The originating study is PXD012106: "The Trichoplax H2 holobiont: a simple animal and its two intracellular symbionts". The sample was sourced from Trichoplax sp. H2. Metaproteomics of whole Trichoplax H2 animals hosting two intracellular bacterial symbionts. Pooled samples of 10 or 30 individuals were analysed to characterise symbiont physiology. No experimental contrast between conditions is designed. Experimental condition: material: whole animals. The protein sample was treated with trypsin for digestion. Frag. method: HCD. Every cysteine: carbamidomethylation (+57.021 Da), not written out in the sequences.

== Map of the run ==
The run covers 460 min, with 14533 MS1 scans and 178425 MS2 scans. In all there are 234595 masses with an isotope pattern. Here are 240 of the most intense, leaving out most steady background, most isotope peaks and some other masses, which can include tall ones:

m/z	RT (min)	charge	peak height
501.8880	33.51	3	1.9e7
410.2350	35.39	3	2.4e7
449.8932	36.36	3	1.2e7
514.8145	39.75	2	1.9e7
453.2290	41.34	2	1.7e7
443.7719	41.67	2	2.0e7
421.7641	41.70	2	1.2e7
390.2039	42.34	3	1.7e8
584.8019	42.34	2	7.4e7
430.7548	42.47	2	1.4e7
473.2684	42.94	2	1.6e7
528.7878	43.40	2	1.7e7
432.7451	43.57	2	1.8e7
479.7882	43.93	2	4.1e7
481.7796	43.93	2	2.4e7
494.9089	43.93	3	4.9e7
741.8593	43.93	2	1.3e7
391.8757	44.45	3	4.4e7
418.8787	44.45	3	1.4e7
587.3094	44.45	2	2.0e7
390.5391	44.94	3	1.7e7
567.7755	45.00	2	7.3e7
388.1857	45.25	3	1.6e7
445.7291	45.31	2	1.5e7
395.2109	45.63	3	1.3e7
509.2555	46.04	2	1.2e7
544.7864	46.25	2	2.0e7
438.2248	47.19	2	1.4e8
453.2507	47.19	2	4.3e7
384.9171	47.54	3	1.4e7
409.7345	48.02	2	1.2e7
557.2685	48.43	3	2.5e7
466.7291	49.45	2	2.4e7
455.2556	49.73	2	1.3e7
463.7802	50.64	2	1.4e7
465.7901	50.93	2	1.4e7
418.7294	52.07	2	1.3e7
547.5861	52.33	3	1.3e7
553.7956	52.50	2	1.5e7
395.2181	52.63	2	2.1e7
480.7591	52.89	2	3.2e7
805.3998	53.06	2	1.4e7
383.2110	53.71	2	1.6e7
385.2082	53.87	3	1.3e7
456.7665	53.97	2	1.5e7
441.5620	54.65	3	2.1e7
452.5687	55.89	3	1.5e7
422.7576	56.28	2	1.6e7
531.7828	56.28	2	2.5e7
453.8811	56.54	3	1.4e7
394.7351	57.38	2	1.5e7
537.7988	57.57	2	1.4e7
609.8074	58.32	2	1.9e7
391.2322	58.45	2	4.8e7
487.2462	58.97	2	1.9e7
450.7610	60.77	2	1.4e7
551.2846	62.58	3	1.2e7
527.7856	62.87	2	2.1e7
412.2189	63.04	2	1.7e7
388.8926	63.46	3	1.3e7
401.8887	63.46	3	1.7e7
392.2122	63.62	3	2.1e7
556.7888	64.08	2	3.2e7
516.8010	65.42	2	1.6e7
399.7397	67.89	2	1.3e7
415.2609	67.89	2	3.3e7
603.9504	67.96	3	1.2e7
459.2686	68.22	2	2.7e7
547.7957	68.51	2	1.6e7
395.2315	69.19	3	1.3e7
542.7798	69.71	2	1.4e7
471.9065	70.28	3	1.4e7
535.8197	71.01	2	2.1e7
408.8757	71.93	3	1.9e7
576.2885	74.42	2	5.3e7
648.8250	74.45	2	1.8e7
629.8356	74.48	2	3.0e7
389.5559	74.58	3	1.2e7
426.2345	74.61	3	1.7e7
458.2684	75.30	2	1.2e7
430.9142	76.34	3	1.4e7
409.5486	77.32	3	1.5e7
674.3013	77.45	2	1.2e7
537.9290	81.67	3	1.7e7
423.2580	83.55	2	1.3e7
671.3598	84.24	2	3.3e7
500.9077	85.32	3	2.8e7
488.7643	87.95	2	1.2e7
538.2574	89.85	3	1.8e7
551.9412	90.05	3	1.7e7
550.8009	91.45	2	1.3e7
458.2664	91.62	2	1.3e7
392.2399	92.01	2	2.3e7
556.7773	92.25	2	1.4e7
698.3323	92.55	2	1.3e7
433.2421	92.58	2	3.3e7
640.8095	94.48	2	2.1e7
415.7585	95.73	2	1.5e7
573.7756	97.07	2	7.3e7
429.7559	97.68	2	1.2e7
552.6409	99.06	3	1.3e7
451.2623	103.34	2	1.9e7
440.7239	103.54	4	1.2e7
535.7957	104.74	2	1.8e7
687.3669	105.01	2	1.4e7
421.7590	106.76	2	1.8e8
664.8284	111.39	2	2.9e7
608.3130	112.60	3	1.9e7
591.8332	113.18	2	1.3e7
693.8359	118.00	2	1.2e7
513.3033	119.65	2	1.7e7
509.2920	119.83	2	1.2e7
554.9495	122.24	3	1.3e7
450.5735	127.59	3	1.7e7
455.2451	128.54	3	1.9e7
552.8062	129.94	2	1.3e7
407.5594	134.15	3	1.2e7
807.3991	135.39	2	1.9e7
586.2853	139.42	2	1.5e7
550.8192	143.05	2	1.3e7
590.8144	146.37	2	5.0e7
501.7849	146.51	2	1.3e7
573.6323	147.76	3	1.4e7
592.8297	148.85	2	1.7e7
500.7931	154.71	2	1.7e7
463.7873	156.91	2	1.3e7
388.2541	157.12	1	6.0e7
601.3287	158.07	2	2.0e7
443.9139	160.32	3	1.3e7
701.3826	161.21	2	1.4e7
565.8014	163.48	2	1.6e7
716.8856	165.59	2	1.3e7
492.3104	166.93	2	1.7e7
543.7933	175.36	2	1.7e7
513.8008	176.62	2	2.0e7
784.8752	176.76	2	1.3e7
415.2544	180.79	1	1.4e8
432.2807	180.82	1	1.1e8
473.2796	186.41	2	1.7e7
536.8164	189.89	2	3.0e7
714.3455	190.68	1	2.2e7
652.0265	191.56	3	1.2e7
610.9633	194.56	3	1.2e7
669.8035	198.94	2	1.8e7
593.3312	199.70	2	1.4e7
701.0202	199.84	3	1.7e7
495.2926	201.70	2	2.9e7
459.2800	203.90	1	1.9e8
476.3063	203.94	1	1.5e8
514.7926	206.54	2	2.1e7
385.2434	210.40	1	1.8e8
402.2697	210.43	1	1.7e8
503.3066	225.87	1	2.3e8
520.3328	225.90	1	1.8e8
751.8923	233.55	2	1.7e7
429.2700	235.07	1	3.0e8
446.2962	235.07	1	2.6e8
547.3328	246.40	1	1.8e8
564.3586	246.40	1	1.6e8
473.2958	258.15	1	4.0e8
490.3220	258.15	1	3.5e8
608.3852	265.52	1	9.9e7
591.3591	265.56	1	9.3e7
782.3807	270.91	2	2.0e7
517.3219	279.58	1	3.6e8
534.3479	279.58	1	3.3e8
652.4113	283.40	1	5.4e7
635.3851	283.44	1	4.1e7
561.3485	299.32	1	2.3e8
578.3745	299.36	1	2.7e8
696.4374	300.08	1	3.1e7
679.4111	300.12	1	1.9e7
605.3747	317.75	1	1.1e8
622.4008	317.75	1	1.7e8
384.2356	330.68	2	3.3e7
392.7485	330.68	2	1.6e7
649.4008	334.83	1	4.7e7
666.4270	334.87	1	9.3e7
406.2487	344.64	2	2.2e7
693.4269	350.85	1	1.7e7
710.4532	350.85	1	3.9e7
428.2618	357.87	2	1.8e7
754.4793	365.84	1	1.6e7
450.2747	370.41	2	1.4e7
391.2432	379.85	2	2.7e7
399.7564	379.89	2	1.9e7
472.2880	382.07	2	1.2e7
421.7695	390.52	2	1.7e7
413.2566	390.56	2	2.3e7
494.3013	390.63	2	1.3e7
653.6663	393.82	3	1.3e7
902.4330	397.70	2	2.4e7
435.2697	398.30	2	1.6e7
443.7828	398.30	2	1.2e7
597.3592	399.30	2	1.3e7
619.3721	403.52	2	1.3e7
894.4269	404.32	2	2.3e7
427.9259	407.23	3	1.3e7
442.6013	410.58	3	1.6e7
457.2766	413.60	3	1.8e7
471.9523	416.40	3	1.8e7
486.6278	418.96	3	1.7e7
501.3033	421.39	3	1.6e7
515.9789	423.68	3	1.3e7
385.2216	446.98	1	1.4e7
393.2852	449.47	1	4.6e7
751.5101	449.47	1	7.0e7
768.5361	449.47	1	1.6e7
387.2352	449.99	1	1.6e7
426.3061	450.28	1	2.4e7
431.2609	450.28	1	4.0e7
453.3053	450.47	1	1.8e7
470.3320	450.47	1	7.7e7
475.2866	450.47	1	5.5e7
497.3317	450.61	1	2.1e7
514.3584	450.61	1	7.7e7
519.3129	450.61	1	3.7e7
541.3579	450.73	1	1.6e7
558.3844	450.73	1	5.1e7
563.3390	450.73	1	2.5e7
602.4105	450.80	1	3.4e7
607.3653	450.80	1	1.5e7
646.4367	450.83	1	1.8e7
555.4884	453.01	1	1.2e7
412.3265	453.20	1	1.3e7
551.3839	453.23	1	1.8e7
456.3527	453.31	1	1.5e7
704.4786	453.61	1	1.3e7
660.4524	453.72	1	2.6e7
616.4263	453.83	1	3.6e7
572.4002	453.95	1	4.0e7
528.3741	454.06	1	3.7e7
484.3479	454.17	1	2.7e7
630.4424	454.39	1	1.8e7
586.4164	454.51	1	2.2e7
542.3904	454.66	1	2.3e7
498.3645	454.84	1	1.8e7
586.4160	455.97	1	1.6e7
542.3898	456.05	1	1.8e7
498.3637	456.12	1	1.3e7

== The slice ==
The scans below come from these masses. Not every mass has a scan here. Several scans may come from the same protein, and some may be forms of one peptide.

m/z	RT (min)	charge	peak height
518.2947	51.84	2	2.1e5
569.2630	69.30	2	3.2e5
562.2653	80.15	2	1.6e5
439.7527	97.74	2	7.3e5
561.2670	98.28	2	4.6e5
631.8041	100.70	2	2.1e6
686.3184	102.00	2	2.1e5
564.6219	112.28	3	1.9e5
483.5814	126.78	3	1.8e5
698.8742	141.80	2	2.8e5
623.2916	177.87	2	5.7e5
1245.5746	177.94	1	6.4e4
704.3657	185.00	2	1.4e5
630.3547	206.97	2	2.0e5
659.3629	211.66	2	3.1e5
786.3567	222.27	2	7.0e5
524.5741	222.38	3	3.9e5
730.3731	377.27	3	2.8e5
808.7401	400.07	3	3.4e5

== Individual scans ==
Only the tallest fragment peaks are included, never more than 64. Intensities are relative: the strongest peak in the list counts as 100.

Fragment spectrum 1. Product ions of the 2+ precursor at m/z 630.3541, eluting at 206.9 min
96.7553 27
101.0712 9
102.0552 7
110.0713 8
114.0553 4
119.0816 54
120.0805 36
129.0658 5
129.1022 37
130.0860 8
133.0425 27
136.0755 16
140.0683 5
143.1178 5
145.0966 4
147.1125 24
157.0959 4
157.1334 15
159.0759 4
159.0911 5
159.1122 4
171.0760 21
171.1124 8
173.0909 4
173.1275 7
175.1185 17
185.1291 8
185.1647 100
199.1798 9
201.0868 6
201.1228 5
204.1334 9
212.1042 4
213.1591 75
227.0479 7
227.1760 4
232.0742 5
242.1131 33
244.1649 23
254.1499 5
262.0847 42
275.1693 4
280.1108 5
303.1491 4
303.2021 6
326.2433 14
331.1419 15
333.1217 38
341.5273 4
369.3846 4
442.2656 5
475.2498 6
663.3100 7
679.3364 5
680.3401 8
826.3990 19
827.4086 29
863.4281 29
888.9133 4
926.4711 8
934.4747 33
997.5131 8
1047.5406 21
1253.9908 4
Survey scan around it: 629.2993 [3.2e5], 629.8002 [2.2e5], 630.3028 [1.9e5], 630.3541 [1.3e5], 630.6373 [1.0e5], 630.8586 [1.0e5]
Leading candidate: IVIASLDCLQK
Estimated confidence: confident
Other possibilities: none close
From: SEC7 domain-containing protein (TRIADDRAFT_36208, B3S0X5, Trichoplax adhaerens)
Fragment ions:
- a2, 185.1647
- b2, 213.1591
- y1-H2O, 129.1022
- y7, 863.4281
- imm C(cam), 133.0425
- y1, 147.1125
- y9, 1047.5406
- b3, 326.2433
- imm Q, 101.0712
- y1-NH3, 130.0860
- y5, 663.3100
- y2, 275.1693
Likely interfering peptide: TCAVFGFGDVGK [z=2] - y2 204.1334, b2 262.0847, y3 303.2021, b3 333.1217, y5 475.2498, y7 679.3364

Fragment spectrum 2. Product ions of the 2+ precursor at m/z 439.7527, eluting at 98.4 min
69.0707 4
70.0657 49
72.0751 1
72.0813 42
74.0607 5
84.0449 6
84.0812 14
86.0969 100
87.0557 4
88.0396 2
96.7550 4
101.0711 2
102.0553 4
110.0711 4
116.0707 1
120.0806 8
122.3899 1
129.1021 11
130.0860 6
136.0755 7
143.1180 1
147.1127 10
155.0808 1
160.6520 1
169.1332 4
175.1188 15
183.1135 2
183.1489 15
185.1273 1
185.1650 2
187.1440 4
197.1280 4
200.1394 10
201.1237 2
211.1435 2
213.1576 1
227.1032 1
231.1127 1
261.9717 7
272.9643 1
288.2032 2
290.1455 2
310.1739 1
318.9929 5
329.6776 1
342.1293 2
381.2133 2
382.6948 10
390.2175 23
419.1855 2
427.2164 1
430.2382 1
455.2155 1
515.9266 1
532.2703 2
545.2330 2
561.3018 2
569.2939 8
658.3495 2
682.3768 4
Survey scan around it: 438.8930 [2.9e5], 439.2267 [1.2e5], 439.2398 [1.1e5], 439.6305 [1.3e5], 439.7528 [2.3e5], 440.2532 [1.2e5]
Leading candidate: VPISTFSK
Estimated confidence: fairly confident
Other possibilities: none close
From: AB hydrolase-1 domain-containing protein (TRIADDRAFT_60698, B3S949, Trichoplax adhaerens)
Fragment ions:
- imm L/I, 86.0969
- imm P, 70.0657
- imm V, 72.0813
- y7^2, 390.2175
- internal-PI-CO, 183.1489
- imm K-NH3, 84.0812
- y1-H2O, 129.1021
- y1, 147.1127
- y5, 569.2939
- imm F, 120.0806
- y1-NH3, 130.0860
- imm T, 74.0607
- a2, 169.1332
- b2, 197.1280
- y6, 682.3768
- y3, 381.2133
- internal-PI, 211.1435
- internal-IS, 201.1237
- internal-IS-H2O, 183.1135

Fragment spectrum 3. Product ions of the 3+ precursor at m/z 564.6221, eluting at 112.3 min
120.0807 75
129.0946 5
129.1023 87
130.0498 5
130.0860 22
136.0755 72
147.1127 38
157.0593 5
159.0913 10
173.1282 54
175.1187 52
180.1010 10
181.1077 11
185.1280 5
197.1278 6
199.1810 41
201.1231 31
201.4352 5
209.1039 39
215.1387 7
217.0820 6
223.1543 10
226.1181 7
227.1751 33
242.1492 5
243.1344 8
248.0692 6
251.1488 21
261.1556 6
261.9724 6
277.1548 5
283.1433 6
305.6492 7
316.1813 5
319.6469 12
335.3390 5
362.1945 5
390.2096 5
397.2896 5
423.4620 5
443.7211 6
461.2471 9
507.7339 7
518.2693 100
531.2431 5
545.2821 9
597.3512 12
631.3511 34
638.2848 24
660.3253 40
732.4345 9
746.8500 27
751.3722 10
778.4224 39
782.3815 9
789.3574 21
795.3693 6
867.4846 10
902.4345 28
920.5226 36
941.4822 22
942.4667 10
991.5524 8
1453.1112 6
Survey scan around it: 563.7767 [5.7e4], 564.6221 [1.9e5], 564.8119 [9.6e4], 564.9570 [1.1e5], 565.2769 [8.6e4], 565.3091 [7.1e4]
Leading candidate: DKQEHIYFIGAQSR
Estimated confidence: fairly confident
Other possibilities: none close
From: Heat shock protein 90 (TRIADDRAFT_34310, B3SE50, Trichoplax adhaerens)
Fragment ions:
- y5, 518.2693
- imm F, 120.0807
- imm Y, 136.0755
- y1, 175.1187
- y7, 778.4224
- y6, 631.3511
- b5, 638.2848
- y8, 941.4822
- b5^2, 319.6469
- b6, 751.3722
- y4, 461.2471
- b2-H2O, 226.1181
- y3, 390.2096
- y6^2, 316.1813
- internal-IGA, 242.1492

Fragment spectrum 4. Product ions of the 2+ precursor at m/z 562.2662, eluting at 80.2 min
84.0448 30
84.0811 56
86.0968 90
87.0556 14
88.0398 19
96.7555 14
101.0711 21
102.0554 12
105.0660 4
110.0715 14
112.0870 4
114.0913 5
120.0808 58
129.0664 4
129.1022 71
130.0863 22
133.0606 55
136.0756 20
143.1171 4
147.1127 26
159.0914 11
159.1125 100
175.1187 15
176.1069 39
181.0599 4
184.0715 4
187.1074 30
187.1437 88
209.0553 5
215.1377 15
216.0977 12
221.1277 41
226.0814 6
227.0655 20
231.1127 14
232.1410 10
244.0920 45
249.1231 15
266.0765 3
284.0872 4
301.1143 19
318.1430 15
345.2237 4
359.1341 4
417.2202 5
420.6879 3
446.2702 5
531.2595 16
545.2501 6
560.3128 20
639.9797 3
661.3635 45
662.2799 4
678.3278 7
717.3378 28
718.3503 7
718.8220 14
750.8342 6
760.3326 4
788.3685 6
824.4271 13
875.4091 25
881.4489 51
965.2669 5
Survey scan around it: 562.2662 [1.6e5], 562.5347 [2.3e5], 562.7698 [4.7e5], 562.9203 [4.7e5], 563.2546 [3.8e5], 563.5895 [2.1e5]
Leading candidate: FTSAWNNQR
Estimated confidence: confident
Other possibilities: none close
From: AB hydrolase-1 domain-containing protein (TRIADDRAFT_60698, B3S949, Trichoplax adhaerens)
Fragment ions:
- imm F, 120.0808
- a2, 221.1277
- imm Q-NH3, 84.0448
- y5, 717.3378
- y7, 875.4091
- imm Q, 101.0711
- y4, 531.2595
- y1, 175.1187
- b2, 249.1231
- b3-H2O, 318.1430
- b2-H2O, 231.1127
- imm N, 87.0556
- imm W, 159.0914
- y6, 788.3685
- y3, 417.2202
- imm R-NH3, 112.0870
Likely interfering peptide: DQGYTNTLGR [z=2] - y2 232.1410, b2 244.0920, b3 301.1143, y3 345.2237, y4 446.2702, y5 560.3128, y6 661.3635, y7 824.4271, y8 881.4489

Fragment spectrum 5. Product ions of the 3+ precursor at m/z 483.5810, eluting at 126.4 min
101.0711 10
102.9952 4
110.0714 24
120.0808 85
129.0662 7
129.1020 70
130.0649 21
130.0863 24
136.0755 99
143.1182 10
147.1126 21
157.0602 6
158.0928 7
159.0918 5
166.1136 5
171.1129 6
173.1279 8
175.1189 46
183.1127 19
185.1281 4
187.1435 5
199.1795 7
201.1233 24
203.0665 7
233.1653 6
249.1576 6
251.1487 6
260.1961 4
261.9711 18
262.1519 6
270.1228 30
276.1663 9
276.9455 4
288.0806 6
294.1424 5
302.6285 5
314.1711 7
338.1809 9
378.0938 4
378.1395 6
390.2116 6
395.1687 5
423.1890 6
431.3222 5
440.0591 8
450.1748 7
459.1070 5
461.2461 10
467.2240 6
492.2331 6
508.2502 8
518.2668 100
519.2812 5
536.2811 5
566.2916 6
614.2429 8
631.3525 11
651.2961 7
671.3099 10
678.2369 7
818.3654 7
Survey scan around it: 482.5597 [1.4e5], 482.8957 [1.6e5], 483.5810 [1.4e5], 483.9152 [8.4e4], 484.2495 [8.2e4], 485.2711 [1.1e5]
Against scan 3, the neutral mass is about 243.12 Da lighter. Shared peaks include scan 3's y1, y3, y4, y5 and y6. Moved by the same mass: that scan's b5 to 395.1687 (b3 here), b6 to 508.2502 (b4 here).
Leading candidate: QEHIYFIGAQSR
Estimated confidence: confident
Other possibilities: none close
From: Heat shock protein 90 (TRIADDRAFT_34310, B3SE50, Trichoplax adhaerens)
Fragment ions:
- y5, 518.2668
- imm Y, 136.0755
- imm F, 120.0808
- y1, 175.1189
- imm H, 110.0714
- y6, 631.3525
- a1, 101.0711
- b5, 671.3099
- y4, 461.2461
- internal-IG-CO, 143.1182
- b4, 508.2502
- y1-NH3, 158.0928
- internal-GA, 129.0662
- y2, 262.1519
- b3-NH3, 378.1395
- internal-HI, 251.1487
- internal-IG, 171.1129
- y3, 390.2116
- y9-NH3^2, 519.2812
- b3, 395.1687

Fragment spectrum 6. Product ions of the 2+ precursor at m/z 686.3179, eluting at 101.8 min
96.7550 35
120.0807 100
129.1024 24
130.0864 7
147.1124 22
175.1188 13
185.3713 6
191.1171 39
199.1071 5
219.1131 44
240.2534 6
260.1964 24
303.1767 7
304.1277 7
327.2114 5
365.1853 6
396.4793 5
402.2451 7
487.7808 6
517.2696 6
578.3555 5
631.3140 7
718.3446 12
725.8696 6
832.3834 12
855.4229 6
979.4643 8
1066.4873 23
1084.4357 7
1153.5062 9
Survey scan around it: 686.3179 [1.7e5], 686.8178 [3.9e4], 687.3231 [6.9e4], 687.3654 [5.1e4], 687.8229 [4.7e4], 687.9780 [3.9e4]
Leading candidate: FASSFNSNDVQR
Estimated confidence: confident
Other possibilities: none close
From: SEC7 domain-containing protein (TRIADDRAFT_36208, B3S0X5, Trichoplax adhaerens)
Fragment ions:
- imm F, 120.0807
- b2, 219.1131
- a2, 191.1171
- y9, 1066.4873
- y1, 175.1188
- y6, 718.3446
- y7, 832.3834
- y10, 1153.5062
- y8, 979.4643
- y5, 631.3140
- y3, 402.2451
- y2, 303.1767
- y4, 517.2696

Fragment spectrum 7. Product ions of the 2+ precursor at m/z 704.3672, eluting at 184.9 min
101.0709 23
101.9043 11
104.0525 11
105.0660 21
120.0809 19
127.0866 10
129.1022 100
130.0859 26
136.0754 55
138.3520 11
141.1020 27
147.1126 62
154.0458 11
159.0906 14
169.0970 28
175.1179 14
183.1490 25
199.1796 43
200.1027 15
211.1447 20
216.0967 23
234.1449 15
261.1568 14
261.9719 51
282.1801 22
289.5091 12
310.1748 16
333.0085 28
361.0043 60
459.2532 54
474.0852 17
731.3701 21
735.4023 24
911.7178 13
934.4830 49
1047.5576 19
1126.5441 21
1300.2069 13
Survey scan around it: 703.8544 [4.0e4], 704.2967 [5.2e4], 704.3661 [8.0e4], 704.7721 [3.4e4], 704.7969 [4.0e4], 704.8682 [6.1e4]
Leading candidate: APIFTFGSQPTNK
Estimated confidence: confident
Other possibilities: none close
From: Nuclear pore complex protein Nup153 (TRIADDRAFT_57982, B3S2D4, Trichoplax adhaerens)
Fragment ions:
- y1-H2O, 129.1022
- y1, 147.1126
- y4, 459.2532
- b2, 169.0970
- a2, 141.1020
- y1-NH3, 130.0859
- imm Q, 101.0709
- b3, 282.1801
- y10, 1126.5441
- y7, 731.3701
- imm F, 120.0809
- y2, 261.1568

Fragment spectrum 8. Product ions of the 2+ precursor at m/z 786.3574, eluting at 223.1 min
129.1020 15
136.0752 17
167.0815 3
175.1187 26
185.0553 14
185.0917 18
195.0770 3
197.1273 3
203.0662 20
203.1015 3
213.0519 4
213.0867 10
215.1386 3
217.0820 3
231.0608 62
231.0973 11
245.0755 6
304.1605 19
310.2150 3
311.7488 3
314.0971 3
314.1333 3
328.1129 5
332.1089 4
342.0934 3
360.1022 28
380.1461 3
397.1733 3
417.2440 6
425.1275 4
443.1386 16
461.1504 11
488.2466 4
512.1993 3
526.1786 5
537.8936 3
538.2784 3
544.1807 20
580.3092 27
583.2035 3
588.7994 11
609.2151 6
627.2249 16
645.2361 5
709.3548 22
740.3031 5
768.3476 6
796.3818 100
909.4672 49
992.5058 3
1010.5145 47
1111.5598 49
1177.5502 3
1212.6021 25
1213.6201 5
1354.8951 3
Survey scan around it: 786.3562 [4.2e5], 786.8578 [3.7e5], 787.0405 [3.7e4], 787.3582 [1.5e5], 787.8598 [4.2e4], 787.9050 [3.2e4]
Leading candidate: DDETTTLSEYIER
Estimated confidence: confident
Other possibilities: none close
From: Heat shock protein 90 (TRIADDRAFT_34310, B3SE50, Trichoplax adhaerens)
Fragment ions:
- y6, 796.3818
- b2, 231.0608
- y9, 1111.5598
- y7, 909.4672
- y8, 1010.5145
- b3, 360.1022
- y4, 580.3092
- y1, 175.1187
- y10, 1212.6021
- y5, 709.3548
- a2, 203.0662
- y2, 304.1605
- internal-TT-H2O, 185.0917
- imm Y, 136.0752
- b4-H2O, 443.1386
- internal-ET, 231.0973
- b4, 461.1504
- internal-ET-H2O, 213.0867
- y3, 417.2440
- internal-DE, 245.0755
- b6-H2O, 645.2361
- a3, 332.1089
- b2-H2O, 213.0519
- internal-TL, 215.1386
- internal-TL-H2O, 197.1273
- internal-TT, 203.1015
- b3-H2O, 342.0934
- internal-SE, 217.0820
- internal-SEY, 380.1461
- y8-H2O, 992.5058

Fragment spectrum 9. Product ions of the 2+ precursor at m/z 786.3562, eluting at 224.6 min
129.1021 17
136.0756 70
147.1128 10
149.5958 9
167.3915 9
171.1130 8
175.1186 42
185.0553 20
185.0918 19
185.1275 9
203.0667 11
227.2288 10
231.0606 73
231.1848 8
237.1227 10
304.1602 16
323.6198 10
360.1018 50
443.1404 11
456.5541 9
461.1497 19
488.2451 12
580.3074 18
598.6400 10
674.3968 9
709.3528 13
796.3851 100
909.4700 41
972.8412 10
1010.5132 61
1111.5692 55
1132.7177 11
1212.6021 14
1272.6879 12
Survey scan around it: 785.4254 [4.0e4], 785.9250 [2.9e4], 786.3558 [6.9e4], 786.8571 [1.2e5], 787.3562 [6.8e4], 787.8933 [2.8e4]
The same precursor as scan 8, but 2 min later. Shared peaks include scan 8's y2, y4, y5, y6, y7, y8, y9 and y10.
Leading candidate: DDETTTLSEYIER
Estimated confidence: confident
Other possibilities: none close
From: Heat shock protein 90 (TRIADDRAFT_34310, B3SE50, Trichoplax adhaerens)
Fragment ions:
- y6, 796.3851
- b2, 231.0606
- imm Y, 136.0756
- y8, 1010.5132
- y9, 1111.5692
- b3, 360.1018
- y1, 175.1186
- y7, 909.4700
- b4, 461.1497
- y4, 580.3074
- y2, 304.1602
- y10, 1212.6021
- y5, 709.3528
- b4-H2O, 443.1404
- a2, 203.0667

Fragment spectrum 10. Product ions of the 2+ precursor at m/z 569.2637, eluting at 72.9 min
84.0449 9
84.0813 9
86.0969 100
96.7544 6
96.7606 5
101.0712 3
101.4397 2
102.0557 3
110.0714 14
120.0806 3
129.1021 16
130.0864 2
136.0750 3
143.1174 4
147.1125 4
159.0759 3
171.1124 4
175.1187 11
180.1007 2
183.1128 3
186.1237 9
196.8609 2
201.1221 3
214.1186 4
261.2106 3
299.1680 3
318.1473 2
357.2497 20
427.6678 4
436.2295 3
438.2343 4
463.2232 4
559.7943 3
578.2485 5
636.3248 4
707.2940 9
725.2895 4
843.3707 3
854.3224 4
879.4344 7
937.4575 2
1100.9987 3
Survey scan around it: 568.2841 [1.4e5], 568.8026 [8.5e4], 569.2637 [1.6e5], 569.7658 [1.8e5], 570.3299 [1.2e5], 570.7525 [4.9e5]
Leading candidate: LGIM[Oxidation]EDSSNR
Estimated confidence: confident
Other possibilities: none close
From: Heat shock protein 90 (TRIADDRAFT_34310, B3SE50, Trichoplax adhaerens)
Fragment ions:
- imm L/I, 86.0969
- y1, 175.1187
- y6, 707.2940
- imm E-H2O, 84.0449
- y5, 578.2485
- a2, 143.1174
- y4, 463.2232
- b2, 171.1124
- y7^2, 427.6678
- y7, 854.3224
- imm E, 102.0557
- internal-GIM[Oxidation], 318.1473

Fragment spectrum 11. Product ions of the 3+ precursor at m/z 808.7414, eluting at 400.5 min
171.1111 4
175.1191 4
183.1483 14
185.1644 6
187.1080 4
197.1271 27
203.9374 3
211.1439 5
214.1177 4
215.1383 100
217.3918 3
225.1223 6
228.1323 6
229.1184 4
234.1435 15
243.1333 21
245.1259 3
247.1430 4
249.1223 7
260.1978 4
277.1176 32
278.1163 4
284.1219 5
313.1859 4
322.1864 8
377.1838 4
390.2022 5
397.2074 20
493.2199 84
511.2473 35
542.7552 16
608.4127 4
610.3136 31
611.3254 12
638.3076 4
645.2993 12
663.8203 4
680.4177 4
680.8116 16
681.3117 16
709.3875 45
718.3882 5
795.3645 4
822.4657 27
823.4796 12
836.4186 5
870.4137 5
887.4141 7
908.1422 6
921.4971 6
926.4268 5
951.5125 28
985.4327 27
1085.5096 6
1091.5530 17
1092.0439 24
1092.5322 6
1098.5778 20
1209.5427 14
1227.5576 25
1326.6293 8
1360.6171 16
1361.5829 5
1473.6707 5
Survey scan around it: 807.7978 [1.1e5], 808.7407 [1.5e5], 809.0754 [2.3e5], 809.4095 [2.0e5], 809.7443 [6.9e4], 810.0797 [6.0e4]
Leading candidate: EIPFREDGPADVFEIVVNYSK
Estimated confidence: confident
Other possibilities: none close
From: AB hydrolase-1 domain-containing protein (TRIADDRAFT_60698, B3S949, Trichoplax adhaerens)
Fragment ions:
- a2, 215.1383
- y6, 709.3875
- y4, 511.2473
- internal-FE, 277.1176
- y5, 610.3136
- y8, 951.5125
- y7, 822.4657
- b11, 1227.5576
- b2, 243.1333
- y9, 1098.5778
- y3, 397.2074
- y19^2, 1091.5530
- y2, 234.1435
- b11-H2O, 1209.5427
- internal-IP-CO, 183.1483
- internal-PFRED, 645.2993
- b5^2, 322.1864
- b12, 1326.6293
- internal-FE-CO, 249.1223
- b7, 887.4141
- b2-H2O, 225.1223
- internal-IP, 211.1439
- b7-NH3, 870.4137
- b8-H2O, 926.4268
- internal-FEI, 390.2022
- internal-PAD, 284.1219
- internal-VVN, 313.1859
- internal-VN, 214.1177
- internal-VF, 247.1430
- internal-VNY, 377.1838
- b12^2, 663.8203
- internal-PF, 245.1259

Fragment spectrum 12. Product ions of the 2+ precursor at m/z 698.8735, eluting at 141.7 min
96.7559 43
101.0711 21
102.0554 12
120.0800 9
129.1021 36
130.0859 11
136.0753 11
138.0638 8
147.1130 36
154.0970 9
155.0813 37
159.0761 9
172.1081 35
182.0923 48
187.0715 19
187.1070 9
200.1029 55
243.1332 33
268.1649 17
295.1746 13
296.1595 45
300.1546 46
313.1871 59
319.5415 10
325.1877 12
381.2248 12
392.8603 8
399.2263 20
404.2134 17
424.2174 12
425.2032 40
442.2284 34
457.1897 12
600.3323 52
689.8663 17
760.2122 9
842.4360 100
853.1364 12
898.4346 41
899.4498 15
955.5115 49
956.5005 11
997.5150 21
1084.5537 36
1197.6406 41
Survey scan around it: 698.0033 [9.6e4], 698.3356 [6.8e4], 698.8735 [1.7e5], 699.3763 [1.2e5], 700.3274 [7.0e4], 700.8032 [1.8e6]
Leading candidate: QAIELGANPVQEK
Estimated confidence: confident
Other possibilities: none close
From: SEC7 domain-containing protein (TRIADDRAFT_36208, B3S0X5, Trichoplax adhaerens)
Fragment ions:
- y8, 842.4360
- b3, 313.1871
- b2, 200.1029
- y5, 600.3323
- y9, 955.5115
- b2-H2O, 182.0923
- internal-ELG, 300.1546
- b3-NH3, 296.1595
- y11, 1197.6406
- b4-NH3, 425.2032
- y1-H2O, 129.1021
- y1, 147.1130
- y10, 1084.5537
- a2, 172.1081
- b4, 442.2284
- internal-IE, 243.1332
- a1, 101.0711
- parent-H2O^2, 689.8663
- y3, 404.2134
- b3-H2O, 295.1746
- internal-PVQ, 325.1877
- b4-H2O, 424.2174
- imm E, 102.0554
- y1-NH3, 130.0859

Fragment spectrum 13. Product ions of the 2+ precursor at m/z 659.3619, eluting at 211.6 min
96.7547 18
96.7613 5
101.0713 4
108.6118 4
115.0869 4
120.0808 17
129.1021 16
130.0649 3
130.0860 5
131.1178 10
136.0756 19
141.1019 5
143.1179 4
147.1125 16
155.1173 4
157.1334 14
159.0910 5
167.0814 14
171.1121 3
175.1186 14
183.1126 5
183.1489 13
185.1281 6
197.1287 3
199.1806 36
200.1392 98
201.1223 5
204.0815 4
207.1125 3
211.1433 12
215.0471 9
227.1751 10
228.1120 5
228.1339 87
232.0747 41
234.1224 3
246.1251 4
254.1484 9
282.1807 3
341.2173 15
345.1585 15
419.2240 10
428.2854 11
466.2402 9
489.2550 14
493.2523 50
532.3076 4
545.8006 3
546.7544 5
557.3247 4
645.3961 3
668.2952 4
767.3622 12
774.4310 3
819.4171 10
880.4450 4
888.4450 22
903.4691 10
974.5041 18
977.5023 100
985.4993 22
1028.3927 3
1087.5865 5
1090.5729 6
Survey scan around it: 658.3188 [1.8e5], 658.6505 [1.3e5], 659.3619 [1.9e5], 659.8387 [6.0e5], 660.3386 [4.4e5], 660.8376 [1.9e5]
Leading candidate: NIIPIVSDQYR
Estimated confidence: confident
Other possibilities: none close
From: AB hydrolase-1 domain-containing protein (TRIADDRAFT_60698, B3S949, Trichoplax adhaerens)
Fragment ions:
- y8, 977.5023
- a2, 200.1392
- b2, 228.1339
- internal-II-CO, 199.1806
- imm Y, 136.0756
- b3, 341.2173
- y1, 175.1186
- y8^2, 489.2550
- internal-IP-CO, 183.1489
- y6, 767.3622
- internal-IP, 211.1433
- internal-II, 227.1751
- y3, 466.2402
- y5, 668.2952
- imm Q, 101.0713
- y7, 880.4450
- y9^2, 545.8006
Likely interfering peptide: ACLAEEILSNAK [z=2] - y1 147.1125, b2 232.0747, b3 345.1585, y4 419.2240, y5 532.3076, y7 774.4310

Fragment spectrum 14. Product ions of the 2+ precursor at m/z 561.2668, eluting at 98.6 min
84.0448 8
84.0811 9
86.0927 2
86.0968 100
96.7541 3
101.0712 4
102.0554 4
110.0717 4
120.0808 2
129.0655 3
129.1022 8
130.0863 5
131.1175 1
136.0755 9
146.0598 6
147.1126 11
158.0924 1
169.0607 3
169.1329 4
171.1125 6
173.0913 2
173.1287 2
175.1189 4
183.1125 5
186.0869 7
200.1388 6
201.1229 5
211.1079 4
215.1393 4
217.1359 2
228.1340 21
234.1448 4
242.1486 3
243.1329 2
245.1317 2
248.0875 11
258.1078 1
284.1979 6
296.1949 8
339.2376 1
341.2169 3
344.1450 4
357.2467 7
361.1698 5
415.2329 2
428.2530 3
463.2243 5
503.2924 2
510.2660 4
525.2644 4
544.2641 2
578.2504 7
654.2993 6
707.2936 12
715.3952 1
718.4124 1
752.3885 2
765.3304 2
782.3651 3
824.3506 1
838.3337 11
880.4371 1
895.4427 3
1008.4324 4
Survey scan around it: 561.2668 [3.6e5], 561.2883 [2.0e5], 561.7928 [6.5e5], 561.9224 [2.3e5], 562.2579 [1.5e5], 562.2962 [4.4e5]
Compared with scan 10, this peptide measures about 15.99 Da lighter. Recurring here: scan 10's b2, y1, y4, y5 and y6. Shifted by that mass: that scan's y7 to 838.3337.
Leading candidate: LGIMEDSSNR
Estimated confidence: confident
Other possibilities: none close
From: Heat shock protein 90 (TRIADDRAFT_34310, B3SE50, Trichoplax adhaerens)
Fragment ions:
- imm L/I, 86.0968
- y6, 707.2936
- y7, 838.3337
- imm E-H2O, 84.0448
- y5, 578.2504
- b3, 284.1979
- b2, 171.1125
- y4, 463.2243
- imm E, 102.0554
- y1, 175.1189
- y9, 1008.4324
- internal-IM-CO, 217.1359
- internal-IM, 245.1317
- b4, 415.2329
- y1-NH3, 158.0924

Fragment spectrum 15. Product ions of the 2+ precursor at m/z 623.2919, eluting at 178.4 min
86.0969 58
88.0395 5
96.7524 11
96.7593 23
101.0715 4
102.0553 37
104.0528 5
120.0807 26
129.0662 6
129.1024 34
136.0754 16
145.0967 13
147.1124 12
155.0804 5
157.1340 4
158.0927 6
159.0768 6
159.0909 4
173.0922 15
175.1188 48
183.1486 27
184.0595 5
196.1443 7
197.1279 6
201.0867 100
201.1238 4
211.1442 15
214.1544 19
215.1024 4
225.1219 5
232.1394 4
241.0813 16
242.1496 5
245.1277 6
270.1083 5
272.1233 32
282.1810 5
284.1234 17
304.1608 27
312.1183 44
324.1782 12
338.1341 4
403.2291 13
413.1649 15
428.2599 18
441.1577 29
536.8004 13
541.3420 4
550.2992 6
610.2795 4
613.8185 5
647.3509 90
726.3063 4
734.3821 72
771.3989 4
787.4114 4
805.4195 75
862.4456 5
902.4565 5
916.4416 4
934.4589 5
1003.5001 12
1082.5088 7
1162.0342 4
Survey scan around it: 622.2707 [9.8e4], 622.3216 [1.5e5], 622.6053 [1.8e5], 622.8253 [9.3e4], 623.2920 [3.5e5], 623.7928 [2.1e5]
Leading candidate: [Gln->pyro-Glu]-QEAEASPFVER
Estimated confidence: confident
Other possibilities: none close
From: Heat shock protein 90 (TRIADDRAFT_34310, B3SE50, Trichoplax adhaerens)
Fragment ions:
- internal-EA, 201.0867
- y5, 647.3509
- y7, 805.4195
- y6, 734.3821
- y1, 175.1188
- b3, 312.1183
- imm E, 102.0553
- internal-AEA, 272.1233
- b4, 441.1577
- y2, 304.1608
- imm F, 120.0807
- a3, 284.1234
- b2, 241.0813
- internal-EA-CO, 173.0922
- a4, 413.1649
- y3, 403.2291
- y5^2, 324.1782
- y4, 550.2992
- internal-PF, 245.1277
- internal-AS, 159.0768
- y1-NH3, 158.0927
- y8, 934.4589
- y8-H2O, 916.4416
- y7-H2O, 787.4114
- imm Q, 101.0715

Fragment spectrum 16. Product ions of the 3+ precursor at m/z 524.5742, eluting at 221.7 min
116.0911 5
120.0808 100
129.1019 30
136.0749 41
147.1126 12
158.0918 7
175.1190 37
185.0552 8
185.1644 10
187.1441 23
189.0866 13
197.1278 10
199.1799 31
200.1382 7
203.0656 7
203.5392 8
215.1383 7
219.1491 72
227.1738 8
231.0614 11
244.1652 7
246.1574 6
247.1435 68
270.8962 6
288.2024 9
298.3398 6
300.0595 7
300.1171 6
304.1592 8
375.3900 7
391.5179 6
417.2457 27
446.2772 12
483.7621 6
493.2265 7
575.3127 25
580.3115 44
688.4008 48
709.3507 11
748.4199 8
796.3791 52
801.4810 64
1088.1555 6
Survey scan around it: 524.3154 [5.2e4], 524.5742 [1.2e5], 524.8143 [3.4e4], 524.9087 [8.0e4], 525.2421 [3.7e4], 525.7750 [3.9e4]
Same neutral mass as scan 8, in a different charge state. The peaks in common include that scan's b2, y1, y2, y3, y4, y5 and y6.
Leading candidate: DDETTTLSEYIER
Estimated confidence: confident
Other possibilities: none close
From: Heat shock protein 90 (TRIADDRAFT_34310, B3SE50, Trichoplax adhaerens)
Fragment ions:
- y6, 796.3791
- y4, 580.3115
- imm Y, 136.0749
- y1, 175.1190
- y3, 417.2457
- b2, 231.0614
- y5, 709.3507
- y2, 304.1592
- a2, 203.0656
- y1-NH3, 158.0918
- internal-LSEY, 493.2265

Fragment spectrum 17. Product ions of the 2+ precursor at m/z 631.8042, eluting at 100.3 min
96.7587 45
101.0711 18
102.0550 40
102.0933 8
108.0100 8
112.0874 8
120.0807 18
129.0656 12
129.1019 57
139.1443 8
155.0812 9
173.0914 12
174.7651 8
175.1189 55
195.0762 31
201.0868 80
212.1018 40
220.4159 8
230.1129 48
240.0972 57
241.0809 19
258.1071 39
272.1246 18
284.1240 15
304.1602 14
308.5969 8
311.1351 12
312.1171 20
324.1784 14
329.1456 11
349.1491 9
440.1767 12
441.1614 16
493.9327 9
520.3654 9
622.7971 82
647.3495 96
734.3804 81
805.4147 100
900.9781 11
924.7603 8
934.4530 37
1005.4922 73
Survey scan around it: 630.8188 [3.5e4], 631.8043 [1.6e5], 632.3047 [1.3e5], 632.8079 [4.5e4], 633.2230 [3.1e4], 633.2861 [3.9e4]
Relative to scan 15, the neutral mass is about 17.02 Da heavier. The peaks in common include that scan's y1, y2, y5, y5^2, y6, y7 and y8. Moved by the same mass: that scan's b2 to 258.1071, b3 to 329.1456.
Leading candidate: QEAEASPFVER
Estimated confidence: confident
Other possibilities: none close
From: Heat shock protein 90 (TRIADDRAFT_34310, B3SE50, Trichoplax adhaerens)
Fragment ions:
- y7, 805.4147
- y5, 647.3495
- parent-H2O^2, 622.7971
- y6, 734.3804
- internal-EA, 201.0868
- y9, 1005.4922
- b2-H2O, 240.0972
- y1, 175.1189
- a2, 230.1129
- imm E, 102.0550
- b2, 258.1071
- y8, 934.4530
- b3-NH3, 312.1171
- b2-NH3, 241.0809
- a1, 101.0711
- imm F, 120.0807
- internal-AEA, 272.1246
- b4-NH3, 441.1614
- y5^2, 324.1784
- y2, 304.1602
- internal-EA-CO, 173.0914
- b4-H2O, 440.1767
- b3-H2O, 311.1351
- b3, 329.1456
- imm R-NH3, 112.0874

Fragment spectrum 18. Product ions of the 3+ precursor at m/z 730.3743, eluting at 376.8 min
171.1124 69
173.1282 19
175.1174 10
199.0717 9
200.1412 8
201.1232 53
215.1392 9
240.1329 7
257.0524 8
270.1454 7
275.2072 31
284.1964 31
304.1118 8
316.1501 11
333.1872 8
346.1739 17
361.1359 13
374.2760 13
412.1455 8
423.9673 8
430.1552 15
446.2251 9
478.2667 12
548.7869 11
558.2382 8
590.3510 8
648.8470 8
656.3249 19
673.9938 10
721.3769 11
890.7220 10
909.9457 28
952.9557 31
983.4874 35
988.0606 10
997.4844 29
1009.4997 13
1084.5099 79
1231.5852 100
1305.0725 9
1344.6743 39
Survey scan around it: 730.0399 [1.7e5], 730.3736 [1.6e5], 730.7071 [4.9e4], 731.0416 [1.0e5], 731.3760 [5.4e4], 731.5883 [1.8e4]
Leading candidate: no reliable match

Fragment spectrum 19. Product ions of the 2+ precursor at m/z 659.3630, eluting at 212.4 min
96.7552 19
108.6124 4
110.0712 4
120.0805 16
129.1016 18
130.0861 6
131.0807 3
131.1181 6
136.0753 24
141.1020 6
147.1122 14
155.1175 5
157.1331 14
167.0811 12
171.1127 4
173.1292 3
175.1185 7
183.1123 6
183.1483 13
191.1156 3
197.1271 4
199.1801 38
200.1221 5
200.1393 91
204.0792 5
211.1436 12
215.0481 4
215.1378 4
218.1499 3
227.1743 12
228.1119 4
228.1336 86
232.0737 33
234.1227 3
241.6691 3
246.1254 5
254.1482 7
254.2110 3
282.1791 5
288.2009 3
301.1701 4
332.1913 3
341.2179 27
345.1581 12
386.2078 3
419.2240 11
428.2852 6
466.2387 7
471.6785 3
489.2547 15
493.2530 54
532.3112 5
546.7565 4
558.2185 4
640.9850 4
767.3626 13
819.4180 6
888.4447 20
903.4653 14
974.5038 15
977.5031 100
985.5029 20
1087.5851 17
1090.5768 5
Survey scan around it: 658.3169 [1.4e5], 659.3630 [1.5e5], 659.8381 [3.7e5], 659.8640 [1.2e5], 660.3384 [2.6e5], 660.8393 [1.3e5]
Same precursor as scan 13. Shared peaks include scan 13's b2, b3, y1, y3, y6, y8 and y8^2.
Leading candidate: NIIPIVSDQYR
Estimated confidence: fairly confident
Other possibilities: none close
From: AB hydrolase-1 domain-containing protein (TRIADDRAFT_60698, B3S949, Trichoplax adhaerens)
Fragment ions:
- y8, 977.5031
- a2, 200.1393
- b2, 228.1336
- internal-II-CO, 199.1801
- b3, 341.2179
- imm Y, 136.0753
- y8^2, 489.2547
- internal-IP-CO, 183.1483
- y6, 767.3626
- internal-IP, 211.1436
- internal-II, 227.1743
- y1, 175.1185
- y3, 466.2387
- y9, 1090.5768
Likely interfering peptide: ACLAEEILSNAK [z=2] - y1 147.1122, y2 218.1499, b2 232.0737, y3 332.1913, b3 345.1581, y4 419.2240, y5 532.3112

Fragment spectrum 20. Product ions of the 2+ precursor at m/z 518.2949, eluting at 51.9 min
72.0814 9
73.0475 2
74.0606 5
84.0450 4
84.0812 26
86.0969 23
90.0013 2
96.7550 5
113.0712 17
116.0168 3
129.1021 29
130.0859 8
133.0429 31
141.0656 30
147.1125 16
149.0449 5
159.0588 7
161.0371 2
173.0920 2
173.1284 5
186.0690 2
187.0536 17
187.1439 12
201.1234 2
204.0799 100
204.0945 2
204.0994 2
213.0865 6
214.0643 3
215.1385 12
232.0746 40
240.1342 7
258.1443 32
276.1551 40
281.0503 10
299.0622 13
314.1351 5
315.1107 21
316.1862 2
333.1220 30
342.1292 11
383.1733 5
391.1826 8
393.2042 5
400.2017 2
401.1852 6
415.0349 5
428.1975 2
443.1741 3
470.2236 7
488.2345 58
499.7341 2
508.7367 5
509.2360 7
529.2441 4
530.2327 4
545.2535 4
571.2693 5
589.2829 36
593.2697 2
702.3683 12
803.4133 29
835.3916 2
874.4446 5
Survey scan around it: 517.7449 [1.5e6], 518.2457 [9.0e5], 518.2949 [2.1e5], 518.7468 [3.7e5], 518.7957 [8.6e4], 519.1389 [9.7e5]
Leading candidate: no reliable match
Seems to contain ions of: CATITPDEK [z=2] - y1 147.1125, b2 232.0746, y2 276.1551, b3 333.1220, y3 391.1826, y4 488.2345, y5 589.2829, y6 702.3683, y7 803.4133

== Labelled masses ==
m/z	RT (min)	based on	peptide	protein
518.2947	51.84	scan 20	unlabelled	-
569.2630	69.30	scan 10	LGIM[Oxidation]EDSSNR	Heat shock protein 90 (B3SE50)
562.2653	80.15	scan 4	FTSAWNNQR	AB hydrolase-1 domain-containing protein (B3S949)
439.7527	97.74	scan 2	VPISTFSK	AB hydrolase-1 domain-containing protein (B3S949)
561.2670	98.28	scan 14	LGIMEDSSNR	Heat shock protein 90 (B3SE50)
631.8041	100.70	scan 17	QEAEASPFVER	Heat shock protein 90 (B3SE50)
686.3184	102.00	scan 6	FASSFNSNDVQR	SEC7 domain-containing protein (B3S0X5)
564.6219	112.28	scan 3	DKQEHIYFIGAQSR	Heat shock protein 90 (B3SE50)
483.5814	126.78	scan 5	QEHIYFIGAQSR	Heat shock protein 90 (B3SE50)
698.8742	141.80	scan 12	QAIELGANPVQEK	SEC7 domain-containing protein (B3S0X5)
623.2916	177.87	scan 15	[Gln->pyro-Glu]-QEAEASPFVER	Heat shock protein 90 (B3SE50)
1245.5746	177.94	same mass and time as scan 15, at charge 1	[Gln->pyro-Glu]-QEAEASPFVER	Heat shock protein 90 (B3SE50)
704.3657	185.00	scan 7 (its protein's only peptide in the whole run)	APIFTFGSQPTNK	Nuclear pore complex protein Nup153 (B3S2D4) (rests on one peptide)
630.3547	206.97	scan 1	IVIASLDCLQK	SEC7 domain-containing protein (B3S0X5)
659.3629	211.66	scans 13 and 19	NIIPIVSDQYR	AB hydrolase-1 domain-containing protein (B3S949)
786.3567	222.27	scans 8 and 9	DDETTTLSEYIER	Heat shock protein 90 (B3SE50)
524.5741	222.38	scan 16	DDETTTLSEYIER	Heat shock protein 90 (B3SE50)
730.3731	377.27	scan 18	unlabelled	-
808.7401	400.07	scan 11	EIPFREDGPADVFEIVVNYSK	AB hydrolase-1 domain-containing protein (B3S949)

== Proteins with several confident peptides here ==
- Scans 1, 6 and 12: 3 peptides of SEC7 domain-containing protein (TRIADDRAFT_36208, B3S0X5, Trichoplax adhaerens). These scans cover residues 92-102, 600-612 and 1655-1666 of its 1807 residues.
- Scans 2, 4, 11, 13 and 19: 4 peptides of AB hydrolase-1 domain-containing protein (TRIADDRAFT_60698, B3S949, Trichoplax adhaerens). These scans cover residues 13-20, 66-76, 225-245 and 271-279 of its 312 residues.
- Scans 3, 5, 8, 9, 10, 14, 15, 16 and 17: 5 peptides of Heat shock protein 90 (TRIADDRAFT_34310, B3SE50, Trichoplax adhaerens). These scans cover residues 157-166, 182-194 and 197-221 of its 243 residues.